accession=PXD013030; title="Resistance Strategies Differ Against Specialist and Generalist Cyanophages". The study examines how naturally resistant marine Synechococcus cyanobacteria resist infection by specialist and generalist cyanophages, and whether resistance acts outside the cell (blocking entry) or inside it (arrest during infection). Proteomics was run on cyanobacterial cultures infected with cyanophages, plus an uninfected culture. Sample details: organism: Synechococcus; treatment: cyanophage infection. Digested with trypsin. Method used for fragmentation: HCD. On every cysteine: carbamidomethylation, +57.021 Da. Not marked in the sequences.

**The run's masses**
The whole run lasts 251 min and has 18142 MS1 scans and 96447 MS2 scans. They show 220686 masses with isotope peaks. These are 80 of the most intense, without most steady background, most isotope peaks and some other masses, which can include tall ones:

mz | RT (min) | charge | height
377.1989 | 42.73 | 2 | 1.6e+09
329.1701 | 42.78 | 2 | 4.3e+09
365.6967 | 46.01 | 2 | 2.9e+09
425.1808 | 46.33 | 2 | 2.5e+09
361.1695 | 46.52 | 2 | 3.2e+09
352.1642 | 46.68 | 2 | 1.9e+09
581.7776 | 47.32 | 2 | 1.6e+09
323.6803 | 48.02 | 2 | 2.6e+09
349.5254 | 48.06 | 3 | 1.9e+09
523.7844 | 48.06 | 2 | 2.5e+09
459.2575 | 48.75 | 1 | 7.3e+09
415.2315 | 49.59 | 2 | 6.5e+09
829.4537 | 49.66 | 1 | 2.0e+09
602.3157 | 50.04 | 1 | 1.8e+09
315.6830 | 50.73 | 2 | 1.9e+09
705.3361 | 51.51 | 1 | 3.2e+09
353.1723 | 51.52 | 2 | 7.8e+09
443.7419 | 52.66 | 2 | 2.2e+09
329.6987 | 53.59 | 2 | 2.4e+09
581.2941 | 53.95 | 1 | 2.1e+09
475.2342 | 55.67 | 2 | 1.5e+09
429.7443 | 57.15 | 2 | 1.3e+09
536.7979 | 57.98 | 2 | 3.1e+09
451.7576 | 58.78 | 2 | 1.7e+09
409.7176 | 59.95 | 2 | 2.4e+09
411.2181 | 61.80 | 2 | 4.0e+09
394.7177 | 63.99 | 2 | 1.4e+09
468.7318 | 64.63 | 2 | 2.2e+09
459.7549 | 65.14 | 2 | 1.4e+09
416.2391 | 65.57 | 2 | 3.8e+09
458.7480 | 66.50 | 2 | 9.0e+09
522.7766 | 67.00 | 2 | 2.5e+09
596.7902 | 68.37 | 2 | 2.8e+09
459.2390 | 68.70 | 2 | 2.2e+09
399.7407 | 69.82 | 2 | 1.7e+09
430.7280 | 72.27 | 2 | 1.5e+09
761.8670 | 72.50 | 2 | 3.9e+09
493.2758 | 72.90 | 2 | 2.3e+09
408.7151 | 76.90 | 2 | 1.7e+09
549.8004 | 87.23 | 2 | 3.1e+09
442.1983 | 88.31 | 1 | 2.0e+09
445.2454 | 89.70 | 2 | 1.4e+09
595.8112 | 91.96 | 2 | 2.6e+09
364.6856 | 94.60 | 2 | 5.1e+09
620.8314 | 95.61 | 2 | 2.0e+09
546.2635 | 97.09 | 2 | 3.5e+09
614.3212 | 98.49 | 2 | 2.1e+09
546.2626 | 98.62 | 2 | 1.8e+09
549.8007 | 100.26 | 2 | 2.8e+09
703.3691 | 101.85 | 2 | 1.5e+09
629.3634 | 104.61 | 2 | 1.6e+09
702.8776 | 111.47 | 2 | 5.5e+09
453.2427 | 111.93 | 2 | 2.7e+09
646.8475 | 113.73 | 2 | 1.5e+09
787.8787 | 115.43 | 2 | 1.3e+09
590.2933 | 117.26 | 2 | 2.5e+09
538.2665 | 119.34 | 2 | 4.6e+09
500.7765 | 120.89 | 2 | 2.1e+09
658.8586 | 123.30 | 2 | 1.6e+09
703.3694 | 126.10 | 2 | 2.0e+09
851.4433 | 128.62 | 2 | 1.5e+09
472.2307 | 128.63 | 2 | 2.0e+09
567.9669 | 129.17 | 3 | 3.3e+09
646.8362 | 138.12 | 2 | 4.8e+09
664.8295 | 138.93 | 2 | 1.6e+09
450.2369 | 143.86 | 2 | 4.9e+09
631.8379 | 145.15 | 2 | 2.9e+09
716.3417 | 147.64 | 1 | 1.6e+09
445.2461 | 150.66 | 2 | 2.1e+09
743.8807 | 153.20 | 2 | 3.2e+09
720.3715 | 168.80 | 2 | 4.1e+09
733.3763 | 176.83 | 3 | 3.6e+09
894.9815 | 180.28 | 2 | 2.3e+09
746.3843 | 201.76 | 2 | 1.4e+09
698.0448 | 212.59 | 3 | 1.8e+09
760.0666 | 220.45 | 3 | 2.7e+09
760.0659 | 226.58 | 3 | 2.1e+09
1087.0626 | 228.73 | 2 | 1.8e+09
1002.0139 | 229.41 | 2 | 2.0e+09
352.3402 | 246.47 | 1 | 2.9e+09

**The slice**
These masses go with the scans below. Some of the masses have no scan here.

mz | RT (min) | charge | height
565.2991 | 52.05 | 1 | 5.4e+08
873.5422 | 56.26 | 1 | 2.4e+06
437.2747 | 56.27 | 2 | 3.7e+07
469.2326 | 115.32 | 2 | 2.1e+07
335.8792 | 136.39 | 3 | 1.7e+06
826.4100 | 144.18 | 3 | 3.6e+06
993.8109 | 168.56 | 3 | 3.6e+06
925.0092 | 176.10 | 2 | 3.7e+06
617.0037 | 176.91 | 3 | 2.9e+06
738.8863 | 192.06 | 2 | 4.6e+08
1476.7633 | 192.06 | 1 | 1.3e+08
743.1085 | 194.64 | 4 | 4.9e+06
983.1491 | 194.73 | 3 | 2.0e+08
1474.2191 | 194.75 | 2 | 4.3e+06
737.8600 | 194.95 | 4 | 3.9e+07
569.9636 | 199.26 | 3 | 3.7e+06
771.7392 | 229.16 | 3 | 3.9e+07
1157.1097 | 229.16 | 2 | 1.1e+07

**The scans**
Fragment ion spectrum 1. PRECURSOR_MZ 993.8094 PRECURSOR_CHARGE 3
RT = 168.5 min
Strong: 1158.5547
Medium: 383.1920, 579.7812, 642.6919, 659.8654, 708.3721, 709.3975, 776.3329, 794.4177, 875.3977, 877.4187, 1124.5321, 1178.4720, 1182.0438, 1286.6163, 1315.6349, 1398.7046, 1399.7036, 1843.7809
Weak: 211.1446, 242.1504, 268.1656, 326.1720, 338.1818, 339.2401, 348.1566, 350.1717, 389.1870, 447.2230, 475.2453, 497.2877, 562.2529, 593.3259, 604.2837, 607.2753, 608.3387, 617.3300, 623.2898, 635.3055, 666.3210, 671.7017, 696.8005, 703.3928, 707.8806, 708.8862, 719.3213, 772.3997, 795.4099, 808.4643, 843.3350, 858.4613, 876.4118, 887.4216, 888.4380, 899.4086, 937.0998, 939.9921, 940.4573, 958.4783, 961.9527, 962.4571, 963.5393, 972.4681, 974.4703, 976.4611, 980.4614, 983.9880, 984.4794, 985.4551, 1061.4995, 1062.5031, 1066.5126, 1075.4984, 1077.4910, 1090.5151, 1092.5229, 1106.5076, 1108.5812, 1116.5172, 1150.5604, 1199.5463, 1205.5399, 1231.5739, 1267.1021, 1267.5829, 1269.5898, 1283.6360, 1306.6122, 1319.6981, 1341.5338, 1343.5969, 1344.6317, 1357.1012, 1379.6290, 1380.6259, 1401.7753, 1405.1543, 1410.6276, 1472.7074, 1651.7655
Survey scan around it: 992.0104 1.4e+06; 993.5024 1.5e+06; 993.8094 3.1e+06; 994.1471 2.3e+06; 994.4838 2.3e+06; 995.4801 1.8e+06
Suggested sequence: no confident match

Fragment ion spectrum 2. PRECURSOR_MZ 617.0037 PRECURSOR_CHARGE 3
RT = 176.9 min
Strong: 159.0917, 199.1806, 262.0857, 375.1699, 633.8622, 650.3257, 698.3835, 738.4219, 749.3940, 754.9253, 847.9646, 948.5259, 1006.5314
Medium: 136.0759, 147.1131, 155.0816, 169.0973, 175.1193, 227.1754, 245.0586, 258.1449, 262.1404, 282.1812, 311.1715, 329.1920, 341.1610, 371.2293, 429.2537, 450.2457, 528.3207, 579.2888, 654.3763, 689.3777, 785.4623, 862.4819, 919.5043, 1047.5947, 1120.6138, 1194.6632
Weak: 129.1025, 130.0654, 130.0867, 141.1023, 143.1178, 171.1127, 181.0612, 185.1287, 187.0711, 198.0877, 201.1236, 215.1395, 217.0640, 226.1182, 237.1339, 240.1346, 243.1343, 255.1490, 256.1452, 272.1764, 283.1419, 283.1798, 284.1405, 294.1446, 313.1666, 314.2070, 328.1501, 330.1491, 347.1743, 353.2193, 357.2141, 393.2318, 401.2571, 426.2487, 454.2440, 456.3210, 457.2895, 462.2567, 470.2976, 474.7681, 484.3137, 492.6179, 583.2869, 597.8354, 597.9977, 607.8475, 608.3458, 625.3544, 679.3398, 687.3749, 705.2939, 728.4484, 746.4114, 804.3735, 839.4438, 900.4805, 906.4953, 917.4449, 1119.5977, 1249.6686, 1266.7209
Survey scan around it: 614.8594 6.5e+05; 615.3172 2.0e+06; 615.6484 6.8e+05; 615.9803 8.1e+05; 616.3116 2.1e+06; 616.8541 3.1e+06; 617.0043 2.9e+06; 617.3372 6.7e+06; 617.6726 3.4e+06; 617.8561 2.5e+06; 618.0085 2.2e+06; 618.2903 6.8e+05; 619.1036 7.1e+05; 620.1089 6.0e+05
Suggested sequence: GPWLEPLRGPNGLSLDK [99%]
Fragment ions: 129.1025 is y1-H2O, 130.0867 is y1-NH3, 147.1131 is y1, 155.0816 is b2, 159.0917 is imm W, 240.1346 is int. GLS-H2O, 258.1449 is int. GLS, 262.1404 is y2, 313.1666 is a3, 314.2070 is int. LSL, 341.1610 is b3, 357.2141 is y3-H2O, 371.2293 is int. GLSL, 426.2487 is a4, 454.2440 is b4, 462.2567 is y4, 583.2869 is b5, 597.9977 is y16^3, 625.3544 is y12-NH3^2, 633.8622 is y12^2, 689.3777 is y13-H2O^2, 698.3835 is y13^2, 746.4114 is y7, 754.9253 is y14^2, 839.4438 is y15-NH3^2, 847.9646 is y15^2, 900.4805 is y9, 1266.7209 is y12
Likely co-fragmented peptide: M(ox)NIPAIFVYGGTIKPGR, charge 3, m/z 617.34; its peaks: 175.1193 is y1, 262.0857 is b2, 329.1920 is y3, 375.1699 is b3, 457.2895 is y4, 785.4623 is y8, 948.5259 is y9, 1047.5947 is y10, 1194.6632 is y11

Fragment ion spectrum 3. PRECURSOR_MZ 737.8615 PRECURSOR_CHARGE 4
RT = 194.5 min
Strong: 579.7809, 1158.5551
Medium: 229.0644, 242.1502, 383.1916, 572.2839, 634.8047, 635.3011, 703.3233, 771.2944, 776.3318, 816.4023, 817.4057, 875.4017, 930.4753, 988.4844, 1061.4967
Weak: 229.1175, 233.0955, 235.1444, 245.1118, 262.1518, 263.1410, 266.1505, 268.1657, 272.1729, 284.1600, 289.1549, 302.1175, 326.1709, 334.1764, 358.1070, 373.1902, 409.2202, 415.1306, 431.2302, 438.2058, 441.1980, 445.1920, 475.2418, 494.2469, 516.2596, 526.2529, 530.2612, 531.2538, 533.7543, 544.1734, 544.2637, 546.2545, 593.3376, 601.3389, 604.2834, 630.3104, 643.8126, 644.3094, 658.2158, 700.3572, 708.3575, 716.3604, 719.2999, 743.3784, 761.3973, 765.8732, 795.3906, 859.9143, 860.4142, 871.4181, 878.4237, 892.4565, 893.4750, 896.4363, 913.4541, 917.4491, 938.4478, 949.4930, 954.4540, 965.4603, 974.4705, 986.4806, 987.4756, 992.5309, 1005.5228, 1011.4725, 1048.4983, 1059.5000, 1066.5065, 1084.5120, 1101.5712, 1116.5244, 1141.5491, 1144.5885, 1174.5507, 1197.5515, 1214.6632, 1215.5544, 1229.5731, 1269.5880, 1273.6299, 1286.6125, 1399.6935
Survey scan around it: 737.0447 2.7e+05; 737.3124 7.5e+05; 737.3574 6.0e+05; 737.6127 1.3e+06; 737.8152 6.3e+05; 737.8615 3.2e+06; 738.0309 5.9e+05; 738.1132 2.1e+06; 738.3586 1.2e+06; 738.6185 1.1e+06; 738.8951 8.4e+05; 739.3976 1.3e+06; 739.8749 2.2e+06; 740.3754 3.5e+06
Suggested sequence: GIYPAVDPLDSTSTMLQPSVVGDEHYR with an M+1 precursor [99%]
Fragment ions: 229.1175 is int. LD, 233.0955 is int. TM, 242.1502 is int. LQ, 266.1505 is int. PSV-H2O, 268.1657 is int. PAV, 284.1600 is int. PSV, 326.1709 is int. DPL, 334.1764 is b3, 373.1902 is int. MLQ, 383.1916 is int. PAVD, 431.2302 is b4, 438.2058 is y7^2, 441.1980 is int. DPLD, 475.2418 is y3, 531.2538 is y9^2, 579.7809 is y10^2, 601.3389 is b6, 604.2834 is y4, 634.8047 is y11-H2O^2, 635.3011 is y11-NH3^2, 643.8126 is y11^2, 644.3094 is y11^2 13C, 700.3572 is y12^2, 716.3604 is b7, 765.8732 is y13^2, 776.3318 is y6, 816.4023 is y14^2, 859.9143 is y15^2, 860.4142 is y15^2 13C, 875.4017 is y7, 974.4705 is y8, 1011.4725 is y18^2, 1059.5000 is y19-NH3^2, 1061.4967 is y9, 1116.5244 is y20^2, 1158.5551 is y10, 1269.5880 is y11-NH3, 1286.6125 is y11, 1399.6935 is y12

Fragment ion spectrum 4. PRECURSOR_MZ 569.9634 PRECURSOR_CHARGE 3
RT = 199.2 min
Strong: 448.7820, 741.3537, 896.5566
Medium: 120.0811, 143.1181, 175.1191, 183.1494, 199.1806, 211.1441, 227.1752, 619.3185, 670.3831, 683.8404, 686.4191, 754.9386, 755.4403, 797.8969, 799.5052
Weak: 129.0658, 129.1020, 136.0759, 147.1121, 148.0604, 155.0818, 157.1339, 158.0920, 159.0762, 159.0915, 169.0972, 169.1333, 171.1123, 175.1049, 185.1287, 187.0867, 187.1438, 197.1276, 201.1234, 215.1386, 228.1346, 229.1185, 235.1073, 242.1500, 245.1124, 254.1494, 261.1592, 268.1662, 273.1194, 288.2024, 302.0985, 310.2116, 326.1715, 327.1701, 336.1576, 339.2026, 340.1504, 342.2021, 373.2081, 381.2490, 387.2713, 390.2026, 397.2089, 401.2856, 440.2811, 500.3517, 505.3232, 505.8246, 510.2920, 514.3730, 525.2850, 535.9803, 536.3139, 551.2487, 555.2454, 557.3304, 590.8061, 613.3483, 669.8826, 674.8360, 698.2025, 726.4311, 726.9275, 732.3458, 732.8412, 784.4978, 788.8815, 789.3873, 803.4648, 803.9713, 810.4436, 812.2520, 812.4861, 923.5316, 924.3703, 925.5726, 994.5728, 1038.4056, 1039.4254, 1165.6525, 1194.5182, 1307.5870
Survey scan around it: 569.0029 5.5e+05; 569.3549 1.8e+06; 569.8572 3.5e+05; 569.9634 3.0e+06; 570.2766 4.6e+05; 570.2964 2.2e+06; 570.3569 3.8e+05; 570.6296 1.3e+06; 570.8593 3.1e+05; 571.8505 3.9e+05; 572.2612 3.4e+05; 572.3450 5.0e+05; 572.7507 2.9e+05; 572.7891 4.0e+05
Suggested sequence: LLDEGMAGDNVGLLLR and a sodium ion in place of a proton (+21.982 Da), position not fixed by the fragments [90%]
Fragment ions: 158.0920 is y1-NH3, 175.1191 is y1, 199.1806 is a2, 227.1752 is b2, 288.2024 is y2, 302.0985 is int. DEG, 342.2021 is b3, 401.2856 is y3, 514.3730 is y4, 525.2850 is y10^2, 590.8061 is y11^2, 619.3185 is y12^2, 674.8360 is y13-H2O^2, 683.8404 is y13^2, 732.3458 is y14-H2O^2, 732.8412 is y14-NH3^2, 741.3537 is y14^2, 784.4978 is y7, 788.8815 is y15-H2O^2, 789.3873 is y15-NH3^2, 797.8969 is y15^2, 924.3703 is b9, 1038.4056 is b10, 1194.5182 is b12, 1307.5870 is b13

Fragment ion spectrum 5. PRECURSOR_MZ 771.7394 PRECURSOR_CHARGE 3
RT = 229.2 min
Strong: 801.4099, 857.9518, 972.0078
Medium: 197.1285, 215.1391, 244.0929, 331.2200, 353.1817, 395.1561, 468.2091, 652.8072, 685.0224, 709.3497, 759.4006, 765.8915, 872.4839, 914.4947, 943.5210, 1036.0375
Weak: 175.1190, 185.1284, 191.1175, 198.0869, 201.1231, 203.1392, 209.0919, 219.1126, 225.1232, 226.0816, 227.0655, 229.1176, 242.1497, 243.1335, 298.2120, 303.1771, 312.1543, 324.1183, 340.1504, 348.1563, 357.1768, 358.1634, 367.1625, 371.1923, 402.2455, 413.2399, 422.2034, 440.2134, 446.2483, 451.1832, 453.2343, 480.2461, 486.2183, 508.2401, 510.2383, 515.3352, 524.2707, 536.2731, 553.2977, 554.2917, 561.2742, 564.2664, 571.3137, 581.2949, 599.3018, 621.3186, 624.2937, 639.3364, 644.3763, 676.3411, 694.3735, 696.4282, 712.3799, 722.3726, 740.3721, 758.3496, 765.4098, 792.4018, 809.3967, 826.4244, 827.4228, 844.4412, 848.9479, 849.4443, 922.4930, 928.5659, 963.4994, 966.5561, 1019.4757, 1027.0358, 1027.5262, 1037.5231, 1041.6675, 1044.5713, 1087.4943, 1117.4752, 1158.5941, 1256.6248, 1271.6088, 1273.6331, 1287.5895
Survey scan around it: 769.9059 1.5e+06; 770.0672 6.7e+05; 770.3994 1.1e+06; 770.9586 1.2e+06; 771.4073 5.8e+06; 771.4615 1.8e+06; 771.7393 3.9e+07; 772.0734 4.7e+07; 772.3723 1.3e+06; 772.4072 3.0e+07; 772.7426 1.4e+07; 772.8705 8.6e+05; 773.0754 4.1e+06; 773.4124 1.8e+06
Suggested sequence: ELQDIIAILGLDELSEDDRR [99%]
Fragment ions: 175.1190 is y1, 185.1284 is int. IA, 201.1231 is int. LS, 215.1391 is a2, 225.1232 is b2-H2O, 229.1176 is int. DI, 242.1497 is int. LQ, 243.1335 is b2, 244.0929 is int. QD, 298.2120 is int. IIA, 331.2200 is y2, 340.1504 is int. LDE-H2O, 353.1817 is b3-H2O, 357.1768 is int. LQD, 358.1634 is int. LDE, 371.1923 is b3, 413.2399 is int. DIIA, 446.2483 is y3, 468.2091 is b4-H2O, 486.2183 is b4, 510.2383 is y8^2, 561.2742 is y4, 581.2949 is b5-H2O, 599.3018 is b5, 624.2937 is y10^2, 652.8072 is y11^2, 694.3735 is b6-H2O, 709.3497 is y12^2, 765.4098 is b7-H2O, 765.8915 is y13^2, 792.4018 is y14-H2O^2, 801.4099 is y14^2, 848.9479 is y15-H2O^2, 849.4443 is y15-NH3^2, 857.9518 is y15^2, 914.4947 is y16^2, 963.4994 is y17-NH3^2, 972.0078 is y17^2, 1019.4757 is y8, 1027.0358 is y18-H2O^2, 1027.5262 is y18-NH3^2, 1036.0375 is y18^2, 1117.4752 is y9-NH3, 1287.5895 is y11-NH3

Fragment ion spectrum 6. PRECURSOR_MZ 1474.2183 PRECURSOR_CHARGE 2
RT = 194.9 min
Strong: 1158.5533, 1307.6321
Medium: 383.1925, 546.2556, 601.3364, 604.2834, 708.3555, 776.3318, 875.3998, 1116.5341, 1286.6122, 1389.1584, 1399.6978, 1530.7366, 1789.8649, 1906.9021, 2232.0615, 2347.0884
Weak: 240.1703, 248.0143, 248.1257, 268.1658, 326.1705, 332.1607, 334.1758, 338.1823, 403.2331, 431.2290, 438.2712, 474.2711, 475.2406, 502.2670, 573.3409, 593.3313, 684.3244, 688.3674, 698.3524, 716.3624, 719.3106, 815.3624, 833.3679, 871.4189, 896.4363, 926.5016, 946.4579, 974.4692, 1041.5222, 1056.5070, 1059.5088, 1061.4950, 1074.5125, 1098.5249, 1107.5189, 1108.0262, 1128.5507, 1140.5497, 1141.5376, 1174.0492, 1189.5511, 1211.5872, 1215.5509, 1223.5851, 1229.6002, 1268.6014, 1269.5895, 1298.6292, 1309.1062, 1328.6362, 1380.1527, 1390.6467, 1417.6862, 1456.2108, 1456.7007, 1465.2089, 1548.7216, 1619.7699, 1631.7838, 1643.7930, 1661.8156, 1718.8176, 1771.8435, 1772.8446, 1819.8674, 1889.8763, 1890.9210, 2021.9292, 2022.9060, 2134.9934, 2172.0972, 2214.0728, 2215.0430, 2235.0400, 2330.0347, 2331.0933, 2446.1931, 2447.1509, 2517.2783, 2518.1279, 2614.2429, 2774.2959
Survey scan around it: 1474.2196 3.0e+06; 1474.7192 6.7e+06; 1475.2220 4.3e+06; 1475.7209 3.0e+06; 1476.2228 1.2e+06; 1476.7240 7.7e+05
Suggested sequence: GIYPAVDPLDSTSTMLQPSVVGDEHYR [99%]
Fragment ions: 268.1658 is int. PAV, 326.1705 is int. DPL, 332.1607 is int. YPA, 334.1758 is b3, 338.1823 is y2, 383.1925 is int. PAVD, 403.2331 is a4, 431.2290 is b4, 474.2711 is a5, 475.2406 is y3, 502.2670 is b5, 573.3409 is a6, 593.3313 is int. PAVDPL, 601.3364 is b6, 604.2834 is y4, 688.3674 is a7, 698.3524 is b7-H2O, 716.3624 is b7, 719.3106 is y5, 776.3318 is y6, 875.3998 is y7, 926.5016 is b9, 974.4692 is y8, 1041.5222 is b10, 1061.4950 is y9, 1107.5189 is y20-H2O^2, 1108.0262 is y20-NH3^2, 1116.5341 is y20^2, 1128.5507 is b11, 1140.5497 is y10-H2O, 1141.5376 is y10-NH3, 1158.5533 is y10, 1174.0492 is y21^2, 1211.5872 is b12-H2O, 1223.5851 is y22^2, 1229.6002 is b12, 1268.6014 is y11-H2O, 1269.5895 is y11-NH3, 1286.6122 is y11, 1298.6292 is b13-H2O, 1307.6321 is y24^2, 1380.1527 is y25-H2O^2, 1389.1584 is y25^2, 1399.6978 is y12, 1417.6862 is b14, 1465.2089 is p-H2O^2, 1530.7366 is y13, 1548.7216 is b15, 1631.7838 is y14, 1643.7930 is b16-H2O, 1661.8156 is b16, 1718.8176 is y15, 1771.8435 is b17-H2O, 1772.8446 is b17-NH3, 1789.8649 is b17, 1819.8674 is y16, 1889.8763 is y17-NH3, 1906.9021 is y17, 2021.9292 is y18, 2134.9934 is y19, 2172.0972 is b21, 2215.0430 is y20-NH3, 2232.0615 is y20, 2347.0884 is y21, 2614.2429 is y24

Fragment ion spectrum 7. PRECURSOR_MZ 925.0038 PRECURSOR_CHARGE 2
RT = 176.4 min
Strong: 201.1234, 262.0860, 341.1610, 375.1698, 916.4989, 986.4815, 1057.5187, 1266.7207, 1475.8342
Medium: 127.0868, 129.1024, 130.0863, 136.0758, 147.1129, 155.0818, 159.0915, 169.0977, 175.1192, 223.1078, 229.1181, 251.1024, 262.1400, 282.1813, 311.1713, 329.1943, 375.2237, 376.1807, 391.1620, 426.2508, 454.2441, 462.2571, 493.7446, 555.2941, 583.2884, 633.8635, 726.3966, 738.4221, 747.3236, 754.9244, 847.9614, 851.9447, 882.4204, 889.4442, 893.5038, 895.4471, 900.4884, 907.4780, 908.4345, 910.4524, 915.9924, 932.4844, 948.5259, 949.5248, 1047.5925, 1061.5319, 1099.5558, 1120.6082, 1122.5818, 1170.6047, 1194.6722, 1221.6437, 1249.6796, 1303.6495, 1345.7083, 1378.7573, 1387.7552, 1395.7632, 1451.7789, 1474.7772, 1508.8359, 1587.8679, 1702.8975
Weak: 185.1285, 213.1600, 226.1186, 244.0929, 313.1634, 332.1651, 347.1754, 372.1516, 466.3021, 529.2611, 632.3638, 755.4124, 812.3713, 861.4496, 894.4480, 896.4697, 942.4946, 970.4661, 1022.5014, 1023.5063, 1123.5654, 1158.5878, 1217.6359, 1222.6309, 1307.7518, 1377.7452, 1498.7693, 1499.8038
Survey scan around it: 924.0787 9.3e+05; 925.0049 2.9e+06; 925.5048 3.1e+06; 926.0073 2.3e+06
The same neutral mass as scan 2, at another charge and at about the same time. The peaks in common include scan 2's y1, y2, y4, y9, y12, y12^2, y14^2 and y15^2.
Suggested sequence: GPWLEPLRGPNGLSLDK [99%]
Fragment ions: 127.0868 is a2, 129.1024 is y1-H2O, 130.0863 is y1-NH3, 147.1129 is y1, 155.0818 is b2, 159.0915 is imm W, 262.1400 is y2, 313.1634 is a3, 341.1610 is b3, 375.2237 is y3, 426.2508 is a4, 454.2441 is b4, 462.2571 is y4, 555.2941 is a5, 583.2884 is b5, 632.3638 is y6, 633.8635 is y12^2, 754.9244 is y14^2, 847.9614 is y15^2, 851.9447 is b16^2, 900.4884 is y9, 915.9924 is p-H2O^2, 916.4989 is p-NH3^2, 949.5248 is b8, 1217.6359 is b11, 1249.6796 is y12-NH3, 1266.7207 is y12, 1377.7452 is y13-H2O, 1378.7573 is y13-H2O 13C, 1387.7552 is b13, 1395.7632 is y13, 1474.7772 is b14, 1508.8359 is y14, 1587.8679 is b15, 1702.8975 is b16

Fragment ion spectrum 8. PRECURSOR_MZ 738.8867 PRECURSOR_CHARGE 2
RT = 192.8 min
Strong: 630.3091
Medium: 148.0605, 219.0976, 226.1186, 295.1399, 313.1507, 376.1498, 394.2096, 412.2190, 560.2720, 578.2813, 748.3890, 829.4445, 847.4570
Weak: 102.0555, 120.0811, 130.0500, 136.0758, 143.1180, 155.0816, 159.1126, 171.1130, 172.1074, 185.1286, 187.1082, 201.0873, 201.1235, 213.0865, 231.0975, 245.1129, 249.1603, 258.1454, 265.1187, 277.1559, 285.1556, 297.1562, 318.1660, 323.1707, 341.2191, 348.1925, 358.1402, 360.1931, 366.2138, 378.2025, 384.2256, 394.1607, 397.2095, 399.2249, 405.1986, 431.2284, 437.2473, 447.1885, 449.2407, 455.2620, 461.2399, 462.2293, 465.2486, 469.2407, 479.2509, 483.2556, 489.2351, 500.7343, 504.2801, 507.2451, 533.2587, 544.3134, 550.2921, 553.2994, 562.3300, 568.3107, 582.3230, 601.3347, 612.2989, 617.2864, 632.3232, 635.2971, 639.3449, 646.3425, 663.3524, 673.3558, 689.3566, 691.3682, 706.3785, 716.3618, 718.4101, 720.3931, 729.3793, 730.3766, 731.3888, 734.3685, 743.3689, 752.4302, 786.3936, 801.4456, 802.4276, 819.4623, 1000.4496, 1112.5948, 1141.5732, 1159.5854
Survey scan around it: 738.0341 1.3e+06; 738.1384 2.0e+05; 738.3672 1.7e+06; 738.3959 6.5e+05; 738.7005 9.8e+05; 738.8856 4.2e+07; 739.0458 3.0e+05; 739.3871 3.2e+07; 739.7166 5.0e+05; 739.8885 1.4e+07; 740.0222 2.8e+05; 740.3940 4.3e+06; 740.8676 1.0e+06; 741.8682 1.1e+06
Suggested sequence: ETYLALGVPGASVAE [99%]
Fragment ions: 102.0555 is a1, 130.0500 is y1-H2O, 136.0758 is imm Y, 143.1180 is int. LG-CO, 148.0605 is y1, 155.0816 is int. PG, 159.1126 is int. SV-CO, 171.1130 is int. LG, 185.1286 is int. LA, 187.1082 is int. SV, 201.0873 is y2-H2O, 213.0865 is b2-H2O, 219.0976 is y2, 226.1186 is int. PGA, 231.0975 is b2, 249.1603 is int. YL-CO, 258.1454 is int. ASV, 265.1187 is int. TY, 277.1559 is int. YL, 313.1507 is int. PGAS, 318.1660 is y3, 341.2191 is int. ALGV, 348.1925 is int. YLA, 360.1931 is int. TYL-H2O, 376.1498 is b3-H2O, 378.2025 is int. TYL, 394.1607 is b3, 405.1986 is y4, 412.2190 is int. PGASV, 449.2407 is int. TYLA, 479.2509 is a4, 483.2556 is int. PGASVA, 489.2351 is b4-H2O, 507.2451 is b4, 533.2587 is y6, 560.2720 is b5-H2O, 578.2813 is b5, 612.2989 is y7-H2O, 630.3091 is y7, 673.3558 is b6-H2O, 691.3682 is b6, 720.3931 is a7, 729.3793 is y8, 730.3766 is p-NH3^2, 748.3890 is b7, 786.3936 is y9, 819.4623 is a8, 829.4445 is b8-H2O, 847.4570 is b8

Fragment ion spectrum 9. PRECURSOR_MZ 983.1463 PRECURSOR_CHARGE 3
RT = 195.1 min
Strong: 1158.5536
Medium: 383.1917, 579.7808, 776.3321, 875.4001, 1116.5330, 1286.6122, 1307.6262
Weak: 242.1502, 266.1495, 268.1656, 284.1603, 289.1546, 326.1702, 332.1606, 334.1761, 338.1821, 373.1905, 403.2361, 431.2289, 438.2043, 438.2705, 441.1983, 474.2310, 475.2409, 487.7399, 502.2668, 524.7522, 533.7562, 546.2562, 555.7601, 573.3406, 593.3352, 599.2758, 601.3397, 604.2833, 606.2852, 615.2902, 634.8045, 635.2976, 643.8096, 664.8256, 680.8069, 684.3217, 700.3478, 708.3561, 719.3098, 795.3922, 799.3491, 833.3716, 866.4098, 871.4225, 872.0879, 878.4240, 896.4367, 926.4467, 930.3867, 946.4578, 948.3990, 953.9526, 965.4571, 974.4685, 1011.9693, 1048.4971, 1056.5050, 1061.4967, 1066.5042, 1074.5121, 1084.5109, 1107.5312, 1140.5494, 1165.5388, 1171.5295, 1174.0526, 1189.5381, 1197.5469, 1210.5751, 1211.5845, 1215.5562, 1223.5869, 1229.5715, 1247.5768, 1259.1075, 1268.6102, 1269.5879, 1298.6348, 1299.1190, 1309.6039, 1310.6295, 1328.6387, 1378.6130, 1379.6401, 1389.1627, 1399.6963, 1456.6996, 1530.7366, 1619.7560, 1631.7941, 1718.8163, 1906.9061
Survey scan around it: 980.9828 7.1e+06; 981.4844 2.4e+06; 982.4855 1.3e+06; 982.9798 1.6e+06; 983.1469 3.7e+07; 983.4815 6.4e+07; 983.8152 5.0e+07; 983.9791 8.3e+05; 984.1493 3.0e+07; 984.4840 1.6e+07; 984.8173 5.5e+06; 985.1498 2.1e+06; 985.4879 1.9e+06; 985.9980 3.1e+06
Same neutral mass as scan 6, in a different charge state and at about the same time. Recurring here: scan 6's y14, y15, y17, y20^2, y21^2, y22^2, y24^2 and y25^2.
Suggested sequence: GIYPAVDPLDSTSTMLQPSVVGDEHYR [99%]
Fragment ions: 242.1502 is int. LQ, 266.1495 is int. PSV-H2O, 268.1656 is int. PAV, 284.1603 is int. PSV, 326.1702 is int. DPL, 332.1606 is int. YPA, 334.1761 is b3, 338.1821 is y2, 373.1905 is int. MLQ, 383.1917 is int. PAVD, 403.2361 is a4, 431.2289 is b4, 438.2043 is y7^2, 441.1983 is int. DPLD, 475.2409 is y3, 487.7399 is y8^2, 502.2668 is b5, 573.3406 is a6, 579.7808 is y10^2, 601.3397 is b6, 604.2833 is y4, 634.8045 is y11-H2O^2, 635.2976 is y11-NH3^2, 643.8096 is y11^2, 700.3478 is y12^2, 719.3098 is y5, 776.3321 is y6, 872.0879 is y24^3, 875.4001 is y7, 926.4467 is y25^3, 953.9526 is y17^2, 974.4685 is y8, 1061.4967 is y9, 1107.5312 is y20-H2O^2, 1116.5330 is y20^2, 1140.5494 is y10-H2O, 1158.5536 is y10, 1165.5388 is y21-NH3^2, 1174.0526 is y21^2, 1211.5845 is b12-H2O, 1223.5869 is y22^2, 1259.1075 is y23^2, 1268.6102 is y11-H2O, 1269.5879 is y11-NH3, 1286.6122 is y11, 1298.6348 is b13-H2O, 1299.1190 is y24-NH3^2, 1307.6262 is y24^2, 1389.1627 is y25^2, 1399.6963 is y12, 1530.7366 is y13, 1631.7941 is y14, 1718.8163 is y15, 1906.9061 is y17

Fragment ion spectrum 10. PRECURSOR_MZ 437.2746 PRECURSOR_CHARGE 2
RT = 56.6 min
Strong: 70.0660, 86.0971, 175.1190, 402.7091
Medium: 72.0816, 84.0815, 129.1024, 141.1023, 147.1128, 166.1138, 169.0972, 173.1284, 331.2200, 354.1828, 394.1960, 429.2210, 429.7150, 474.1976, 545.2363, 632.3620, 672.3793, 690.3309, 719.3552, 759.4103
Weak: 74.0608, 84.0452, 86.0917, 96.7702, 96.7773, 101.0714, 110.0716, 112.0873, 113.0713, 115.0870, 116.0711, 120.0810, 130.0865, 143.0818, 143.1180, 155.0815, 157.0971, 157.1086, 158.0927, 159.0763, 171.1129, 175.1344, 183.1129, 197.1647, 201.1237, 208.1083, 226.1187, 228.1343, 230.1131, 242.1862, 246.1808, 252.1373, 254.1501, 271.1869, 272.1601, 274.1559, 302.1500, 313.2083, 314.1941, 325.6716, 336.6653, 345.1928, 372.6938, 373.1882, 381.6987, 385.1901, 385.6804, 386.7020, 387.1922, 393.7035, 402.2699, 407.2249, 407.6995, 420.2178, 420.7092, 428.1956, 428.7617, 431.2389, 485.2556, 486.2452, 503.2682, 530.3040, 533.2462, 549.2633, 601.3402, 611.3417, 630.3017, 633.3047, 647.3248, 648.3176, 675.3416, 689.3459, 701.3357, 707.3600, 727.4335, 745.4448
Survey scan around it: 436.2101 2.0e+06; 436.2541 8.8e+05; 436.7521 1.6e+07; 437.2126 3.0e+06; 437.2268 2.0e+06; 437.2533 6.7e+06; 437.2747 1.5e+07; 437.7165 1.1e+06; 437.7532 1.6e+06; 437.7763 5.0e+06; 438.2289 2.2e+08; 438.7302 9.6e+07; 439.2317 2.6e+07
Suggested sequence: KITEGVVK [90%]
Fragment ions: 72.0816 is imm V, 74.0608 is imm T, 84.0452 is imm E-H2O, 84.0815 is imm K-NH3, 86.0971 is imm L/I, 129.1024 is y1-H2O, 130.0865 is y1-NH3, 147.1128 is y1, 242.1862 is b2, 246.1808 is y2, 402.2699 is y4, 428.7617 is p-NH3^2, 611.3417 is b6-NH3, 632.3620 is y6, 727.4335 is b7, 745.4448 is y7
Likely co-fragmented peptide: ISAAVQQR, charge 2, m/z 436.75; its peaks: 175.1190 is y1, 201.1237 is b2, 272.1601 is b3, 431.2389 is y3, 530.3040 is y4, 601.3402 is y5, 672.3793 is y6, 759.4103 is y7

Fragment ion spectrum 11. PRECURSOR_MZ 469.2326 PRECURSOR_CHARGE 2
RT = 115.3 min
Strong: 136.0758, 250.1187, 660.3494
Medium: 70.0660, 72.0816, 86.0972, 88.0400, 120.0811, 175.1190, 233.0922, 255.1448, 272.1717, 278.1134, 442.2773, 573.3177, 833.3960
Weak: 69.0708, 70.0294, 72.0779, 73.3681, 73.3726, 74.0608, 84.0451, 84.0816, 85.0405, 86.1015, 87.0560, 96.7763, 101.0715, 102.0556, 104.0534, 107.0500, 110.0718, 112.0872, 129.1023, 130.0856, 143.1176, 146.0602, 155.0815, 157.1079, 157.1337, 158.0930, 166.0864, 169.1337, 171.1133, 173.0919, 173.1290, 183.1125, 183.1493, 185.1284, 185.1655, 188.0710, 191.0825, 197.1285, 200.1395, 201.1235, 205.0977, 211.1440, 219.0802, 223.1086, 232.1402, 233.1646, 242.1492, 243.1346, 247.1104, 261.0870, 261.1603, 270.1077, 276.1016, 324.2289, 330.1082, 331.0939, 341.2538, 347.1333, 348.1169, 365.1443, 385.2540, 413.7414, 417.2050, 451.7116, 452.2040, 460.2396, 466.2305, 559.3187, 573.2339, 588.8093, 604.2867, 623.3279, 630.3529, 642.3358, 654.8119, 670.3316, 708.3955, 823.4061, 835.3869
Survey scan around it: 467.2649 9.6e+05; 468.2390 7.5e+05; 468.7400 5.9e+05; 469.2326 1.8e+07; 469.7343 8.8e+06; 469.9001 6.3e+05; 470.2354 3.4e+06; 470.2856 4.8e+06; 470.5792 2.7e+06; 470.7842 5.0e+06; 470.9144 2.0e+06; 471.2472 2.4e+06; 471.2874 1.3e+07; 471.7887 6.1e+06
Suggested sequence: NYSMGLPR [99%]
Fragment ions: 70.0660 is imm P, 86.0972 is imm L/I, 87.0560 is a1, 104.0534 is imm M, 112.0872 is imm R-NH3, 136.0758 is imm Y, 143.1176 is int. GL-CO, 157.1079 is y1-H2O, 158.0930 is y1-NH3, 171.1133 is int. GL, 175.1190 is y1, 183.1493 is int. LP-CO, 211.1440 is int. LP, 219.0802 is int. SM, 250.1187 is a2, 255.1448 is y2-NH3, 261.0870 is b2-NH3, 272.1717 is y2, 276.1016 is int. SMG, 278.1134 is b2, 347.1333 is b3-H2O, 348.1169 is b3-NH3, 365.1443 is b3, 385.2540 is y3, 442.2773 is y4, 573.3177 is y5, 642.3358 is y6-H2O, 660.3494 is y6, 823.4061 is y7

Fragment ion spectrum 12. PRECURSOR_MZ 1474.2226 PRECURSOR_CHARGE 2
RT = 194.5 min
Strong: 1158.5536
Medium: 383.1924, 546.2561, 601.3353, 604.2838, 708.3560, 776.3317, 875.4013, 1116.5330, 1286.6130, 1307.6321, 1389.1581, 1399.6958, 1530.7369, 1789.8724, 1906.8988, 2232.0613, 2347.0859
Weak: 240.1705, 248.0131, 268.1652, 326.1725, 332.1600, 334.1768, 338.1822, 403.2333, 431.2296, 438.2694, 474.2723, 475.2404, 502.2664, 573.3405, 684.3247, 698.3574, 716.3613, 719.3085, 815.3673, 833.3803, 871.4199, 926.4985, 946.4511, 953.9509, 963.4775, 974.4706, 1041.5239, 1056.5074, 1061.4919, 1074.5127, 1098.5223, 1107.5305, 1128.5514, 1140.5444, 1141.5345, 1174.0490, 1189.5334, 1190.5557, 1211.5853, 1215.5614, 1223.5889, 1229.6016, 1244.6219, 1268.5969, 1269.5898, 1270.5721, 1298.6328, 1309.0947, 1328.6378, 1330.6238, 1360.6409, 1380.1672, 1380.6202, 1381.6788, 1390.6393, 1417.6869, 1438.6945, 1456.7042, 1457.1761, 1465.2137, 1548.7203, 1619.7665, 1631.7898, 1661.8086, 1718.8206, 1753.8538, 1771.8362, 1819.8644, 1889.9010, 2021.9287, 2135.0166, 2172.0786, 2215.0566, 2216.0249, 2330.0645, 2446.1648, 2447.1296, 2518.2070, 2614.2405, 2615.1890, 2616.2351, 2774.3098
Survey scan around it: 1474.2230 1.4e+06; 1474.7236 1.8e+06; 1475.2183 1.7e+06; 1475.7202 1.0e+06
Same precursor as scan 6 and at about the same time. The peaks in common include scan 6's y20, y20^2, y21, y21^2, y22^2, y24, y24^2 and y25^2.
Suggested sequence: GIYPAVDPLDSTSTMLQPSVVGDEHYR [99%]
Fragment ions: 268.1652 is int. PAV, 326.1725 is int. DPL, 332.1600 is int. YPA, 334.1768 is b3, 338.1822 is y2, 383.1924 is int. PAVD, 403.2333 is a4, 431.2296 is b4, 474.2723 is a5, 475.2404 is y3, 502.2664 is b5, 573.3405 is a6, 601.3353 is b6, 604.2838 is y4, 698.3574 is b7-H2O, 716.3613 is b7, 719.3085 is y5, 776.3317 is y6, 875.4013 is y7, 926.4985 is b9, 953.9509 is y17^2, 974.4706 is y8, 1041.5239 is b10, 1061.4919 is y9, 1107.5305 is y20-H2O^2, 1116.5330 is y20^2, 1128.5514 is b11, 1140.5444 is y10-H2O, 1141.5345 is y10-NH3, 1158.5536 is y10, 1174.0490 is y21^2, 1211.5853 is b12-H2O, 1223.5889 is y22^2, 1229.6016 is b12, 1268.5969 is y11-H2O, 1269.5898 is y11-NH3, 1286.6130 is y11, 1298.6328 is b13-H2O, 1307.6321 is y24^2, 1381.6788 is y12-H2O, 1389.1581 is y25^2, 1399.6958 is y12, 1417.6869 is b14, 1465.2137 is p-H2O^2, 1530.7369 is y13, 1548.7203 is b15, 1631.7898 is y14, 1661.8086 is b16, 1718.8206 is y15, 1789.8724 is b17, 1819.8644 is y16, 1906.8988 is y17, 2021.9287 is y18, 2135.0166 is y19, 2172.0786 is b21, 2232.0613 is y20, 2330.0645 is y21-NH3, 2347.0859 is y21, 2446.1648 is y22, 2614.2405 is y24

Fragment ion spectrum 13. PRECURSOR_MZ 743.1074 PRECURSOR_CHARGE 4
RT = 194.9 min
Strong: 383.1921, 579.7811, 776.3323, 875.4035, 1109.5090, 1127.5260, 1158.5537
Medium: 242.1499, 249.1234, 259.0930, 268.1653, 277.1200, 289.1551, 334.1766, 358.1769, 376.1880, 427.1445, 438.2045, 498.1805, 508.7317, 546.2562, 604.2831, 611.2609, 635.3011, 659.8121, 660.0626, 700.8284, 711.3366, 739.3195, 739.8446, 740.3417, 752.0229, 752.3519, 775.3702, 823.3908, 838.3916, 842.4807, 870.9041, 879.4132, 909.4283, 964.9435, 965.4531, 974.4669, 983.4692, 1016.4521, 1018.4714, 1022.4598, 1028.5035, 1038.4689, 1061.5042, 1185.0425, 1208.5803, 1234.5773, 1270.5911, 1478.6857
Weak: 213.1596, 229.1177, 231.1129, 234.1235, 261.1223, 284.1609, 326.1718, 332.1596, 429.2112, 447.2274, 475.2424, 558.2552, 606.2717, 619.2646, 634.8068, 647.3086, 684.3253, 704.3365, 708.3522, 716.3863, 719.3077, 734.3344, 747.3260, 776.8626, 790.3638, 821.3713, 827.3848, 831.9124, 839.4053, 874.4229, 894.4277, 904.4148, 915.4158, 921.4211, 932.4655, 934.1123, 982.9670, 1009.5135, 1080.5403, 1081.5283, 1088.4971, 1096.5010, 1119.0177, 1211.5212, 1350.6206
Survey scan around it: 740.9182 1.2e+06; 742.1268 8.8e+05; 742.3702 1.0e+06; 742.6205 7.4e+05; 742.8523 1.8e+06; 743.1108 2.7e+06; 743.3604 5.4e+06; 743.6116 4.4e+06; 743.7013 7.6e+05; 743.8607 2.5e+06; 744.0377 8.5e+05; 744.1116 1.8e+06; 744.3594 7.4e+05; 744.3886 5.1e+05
Suggested sequence: no peptide assigned

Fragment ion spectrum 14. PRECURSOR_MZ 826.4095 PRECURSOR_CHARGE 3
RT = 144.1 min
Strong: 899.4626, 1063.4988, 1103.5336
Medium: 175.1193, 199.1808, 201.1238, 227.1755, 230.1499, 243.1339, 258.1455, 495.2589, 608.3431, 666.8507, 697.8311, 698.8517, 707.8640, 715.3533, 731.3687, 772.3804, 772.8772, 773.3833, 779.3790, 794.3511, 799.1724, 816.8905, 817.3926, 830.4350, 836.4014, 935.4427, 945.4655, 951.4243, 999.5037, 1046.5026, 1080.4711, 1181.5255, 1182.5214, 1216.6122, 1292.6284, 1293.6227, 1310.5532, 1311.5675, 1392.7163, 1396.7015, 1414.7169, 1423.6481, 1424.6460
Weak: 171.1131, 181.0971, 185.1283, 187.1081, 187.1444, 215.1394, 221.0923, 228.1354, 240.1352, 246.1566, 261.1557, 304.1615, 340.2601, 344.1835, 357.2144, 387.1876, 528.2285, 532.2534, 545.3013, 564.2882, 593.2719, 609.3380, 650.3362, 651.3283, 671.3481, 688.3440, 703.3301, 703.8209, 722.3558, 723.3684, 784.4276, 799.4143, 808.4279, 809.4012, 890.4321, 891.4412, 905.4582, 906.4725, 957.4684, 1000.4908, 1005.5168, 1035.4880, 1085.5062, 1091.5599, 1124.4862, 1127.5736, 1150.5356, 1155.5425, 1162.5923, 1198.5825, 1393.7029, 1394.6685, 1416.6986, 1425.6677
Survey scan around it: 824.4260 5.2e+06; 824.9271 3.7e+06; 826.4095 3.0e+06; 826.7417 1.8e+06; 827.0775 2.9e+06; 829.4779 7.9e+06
Suggested sequence: GRM(ox)PSAVGYQPTLGTDVGELQER [90%]; GRMP(ox)SAVGYQPTLGTDVGELQER [10%]
Too few site-determining ions to place the modification firmly.
Fragment ions for the first candidate: 175.1193 is y1, 228.1354 is int. AVG, 240.1352 is int. SAV-H2O, 258.1455 is int. SAV, 304.1615 is y2, 387.1876 is int. LGTD, 528.2285 is b5-NH3, 532.2534 is b10^2, 545.3013 is y4, 650.3362 is y12-H2O^2, 698.8517 is y13-H2O^2, 707.8640 is y13^2, 715.3533 is b7, 731.3687 is y6, 772.3804 is b8, 830.4350 is y7, 935.4427 is b9, 945.4655 is y8, 999.5037 is b10-CH4SO, 1046.5026 is y9, 1063.4988 is b10, 1103.5336 is y10, 1216.6122 is y11, 1396.7015 is y13-H2O, 1414.7169 is y13

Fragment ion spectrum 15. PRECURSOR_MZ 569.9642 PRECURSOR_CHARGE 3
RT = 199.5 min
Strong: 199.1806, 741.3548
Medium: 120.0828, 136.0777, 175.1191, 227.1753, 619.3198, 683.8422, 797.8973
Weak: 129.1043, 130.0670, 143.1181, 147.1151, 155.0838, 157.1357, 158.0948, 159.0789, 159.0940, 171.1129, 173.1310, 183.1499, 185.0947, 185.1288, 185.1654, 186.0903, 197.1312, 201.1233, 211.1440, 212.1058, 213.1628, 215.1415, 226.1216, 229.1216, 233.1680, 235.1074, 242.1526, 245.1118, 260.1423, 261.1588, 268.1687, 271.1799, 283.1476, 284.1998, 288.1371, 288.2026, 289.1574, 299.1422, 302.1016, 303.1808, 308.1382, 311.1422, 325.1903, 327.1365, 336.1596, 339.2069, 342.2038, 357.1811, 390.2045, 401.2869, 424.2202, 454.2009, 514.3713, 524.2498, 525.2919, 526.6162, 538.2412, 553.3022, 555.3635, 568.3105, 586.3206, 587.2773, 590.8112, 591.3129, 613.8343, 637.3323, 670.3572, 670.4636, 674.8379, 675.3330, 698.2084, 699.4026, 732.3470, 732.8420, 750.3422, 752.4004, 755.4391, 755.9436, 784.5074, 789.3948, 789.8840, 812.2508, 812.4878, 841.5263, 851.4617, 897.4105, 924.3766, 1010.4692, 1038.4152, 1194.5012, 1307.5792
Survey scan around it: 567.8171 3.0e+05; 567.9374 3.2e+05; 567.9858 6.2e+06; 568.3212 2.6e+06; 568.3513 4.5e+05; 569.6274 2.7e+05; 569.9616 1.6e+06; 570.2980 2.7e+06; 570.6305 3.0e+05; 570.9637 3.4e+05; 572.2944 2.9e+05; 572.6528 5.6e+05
The same precursor as scan 4 and at about the same time. The peaks in common include that scan's y4, y7, y10^2, y11^2, y12^2, y13^2, y14^2 and y15^2.
Suggested sequence: LLDEGMAGDNVGLLLR with a sodium ion in place of a proton (+21.982 Da); the site is not settled [90%]
Fragment ions: 143.1181 is int. GL-CO, 158.0948 is y1-NH3, 171.1129 is int. GL, 175.1191 is y1, 199.1806 is a2, 227.1753 is b2, 271.1799 is y2-NH3, 288.2026 is y2, 342.2038 is b3, 401.2869 is y3, 514.3713 is y4, 525.2919 is y10^2, 590.8112 is y11^2, 591.3129 is y11^2 13C, 619.3198 is y12^2, 670.4636 is y6, 674.8379 is y13-H2O^2, 675.3330 is y13-NH3^2, 683.8422 is y13^2, 732.3470 is y14-H2O^2, 732.8420 is y14-NH3^2, 741.3548 is y14^2, 784.5074 is y7, 797.8973 is y15^2, 924.3766 is b9, 1038.4152 is b10, 1194.5012 is b12, 1307.5792 is b13

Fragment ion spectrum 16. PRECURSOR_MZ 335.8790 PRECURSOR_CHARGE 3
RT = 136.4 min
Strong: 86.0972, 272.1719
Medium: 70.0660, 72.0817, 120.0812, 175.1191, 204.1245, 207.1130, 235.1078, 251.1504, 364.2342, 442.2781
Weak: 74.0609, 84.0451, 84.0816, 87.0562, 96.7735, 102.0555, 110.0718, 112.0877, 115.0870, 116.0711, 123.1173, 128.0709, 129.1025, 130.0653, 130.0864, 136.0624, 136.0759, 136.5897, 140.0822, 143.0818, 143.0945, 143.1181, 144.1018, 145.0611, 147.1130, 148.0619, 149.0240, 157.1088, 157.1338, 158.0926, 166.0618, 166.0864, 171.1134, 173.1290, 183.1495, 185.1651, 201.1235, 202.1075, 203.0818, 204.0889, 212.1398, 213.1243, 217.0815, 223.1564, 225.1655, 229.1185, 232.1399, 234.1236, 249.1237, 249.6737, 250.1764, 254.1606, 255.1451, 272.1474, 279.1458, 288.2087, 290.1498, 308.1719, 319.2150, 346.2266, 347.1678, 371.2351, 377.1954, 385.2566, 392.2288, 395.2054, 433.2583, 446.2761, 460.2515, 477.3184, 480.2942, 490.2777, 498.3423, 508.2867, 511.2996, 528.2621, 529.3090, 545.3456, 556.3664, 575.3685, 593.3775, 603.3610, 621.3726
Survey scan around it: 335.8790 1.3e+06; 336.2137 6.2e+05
Suggested sequence: LHLLSGLPR [99%]
Fragment ions: 70.0660 is imm P, 86.0972 is imm L/I, 110.0718 is imm H, 112.0877 is imm R-NH3, 136.5897 is y2^2, 143.1181 is int. GL-CO, 145.0611 is int. SG, 157.1088 is y1-H2O, 158.0926 is y1-NH3, 171.1134 is int. GL, 173.1290 is int. LS-CO, 175.1191 is y1, 201.1235 is int. LS, 223.1564 is a2, 251.1504 is b2, 254.1606 is y2-H2O, 255.1451 is y2-NH3, 272.1719 is y2, 346.2266 is b3-H2O, 364.2342 is b3, 385.2566 is y3, 442.2781 is y4, 477.3184 is b4, 511.2996 is y5-H2O, 529.3090 is y5, 593.3775 is a6, 603.3610 is b6-H2O, 621.3726 is b6

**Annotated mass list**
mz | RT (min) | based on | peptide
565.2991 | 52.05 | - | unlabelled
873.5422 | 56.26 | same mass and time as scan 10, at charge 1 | KITEGVVK
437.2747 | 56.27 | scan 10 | KITEGVVK
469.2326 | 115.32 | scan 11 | NYSMGLPR
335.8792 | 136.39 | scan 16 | LHLLSGLPR
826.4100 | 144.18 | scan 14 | GRM(ox)PSAVGYQPTLGTDVGELQER (site uncertain)
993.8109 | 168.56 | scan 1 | unlabelled
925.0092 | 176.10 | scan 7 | GPWLEPLRGPNGLSLDK
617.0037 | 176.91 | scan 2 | GPWLEPLRGPNGLSLDK
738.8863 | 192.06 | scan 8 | ETYLALGVPGASVAE
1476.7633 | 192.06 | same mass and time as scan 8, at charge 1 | ETYLALGVPGASVAE
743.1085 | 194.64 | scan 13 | unlabelled
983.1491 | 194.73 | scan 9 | GIYPAVDPLDSTSTMLQPSVVGDEHYR
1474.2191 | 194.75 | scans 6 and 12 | GIYPAVDPLDSTSTMLQPSVVGDEHYR
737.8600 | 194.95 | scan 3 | GIYPAVDPLDSTSTMLQPSVVGDEHYR with an M+1 precursor
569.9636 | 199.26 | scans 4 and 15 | LLDEGMAGDNVGLLLR plus a sodium ion in place of a proton (+21.982 Da), site not determined
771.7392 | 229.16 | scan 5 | ELQDIIAILGLDELSEDDRR
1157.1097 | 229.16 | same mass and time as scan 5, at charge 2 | ELQDIIAILGLDELSEDDRR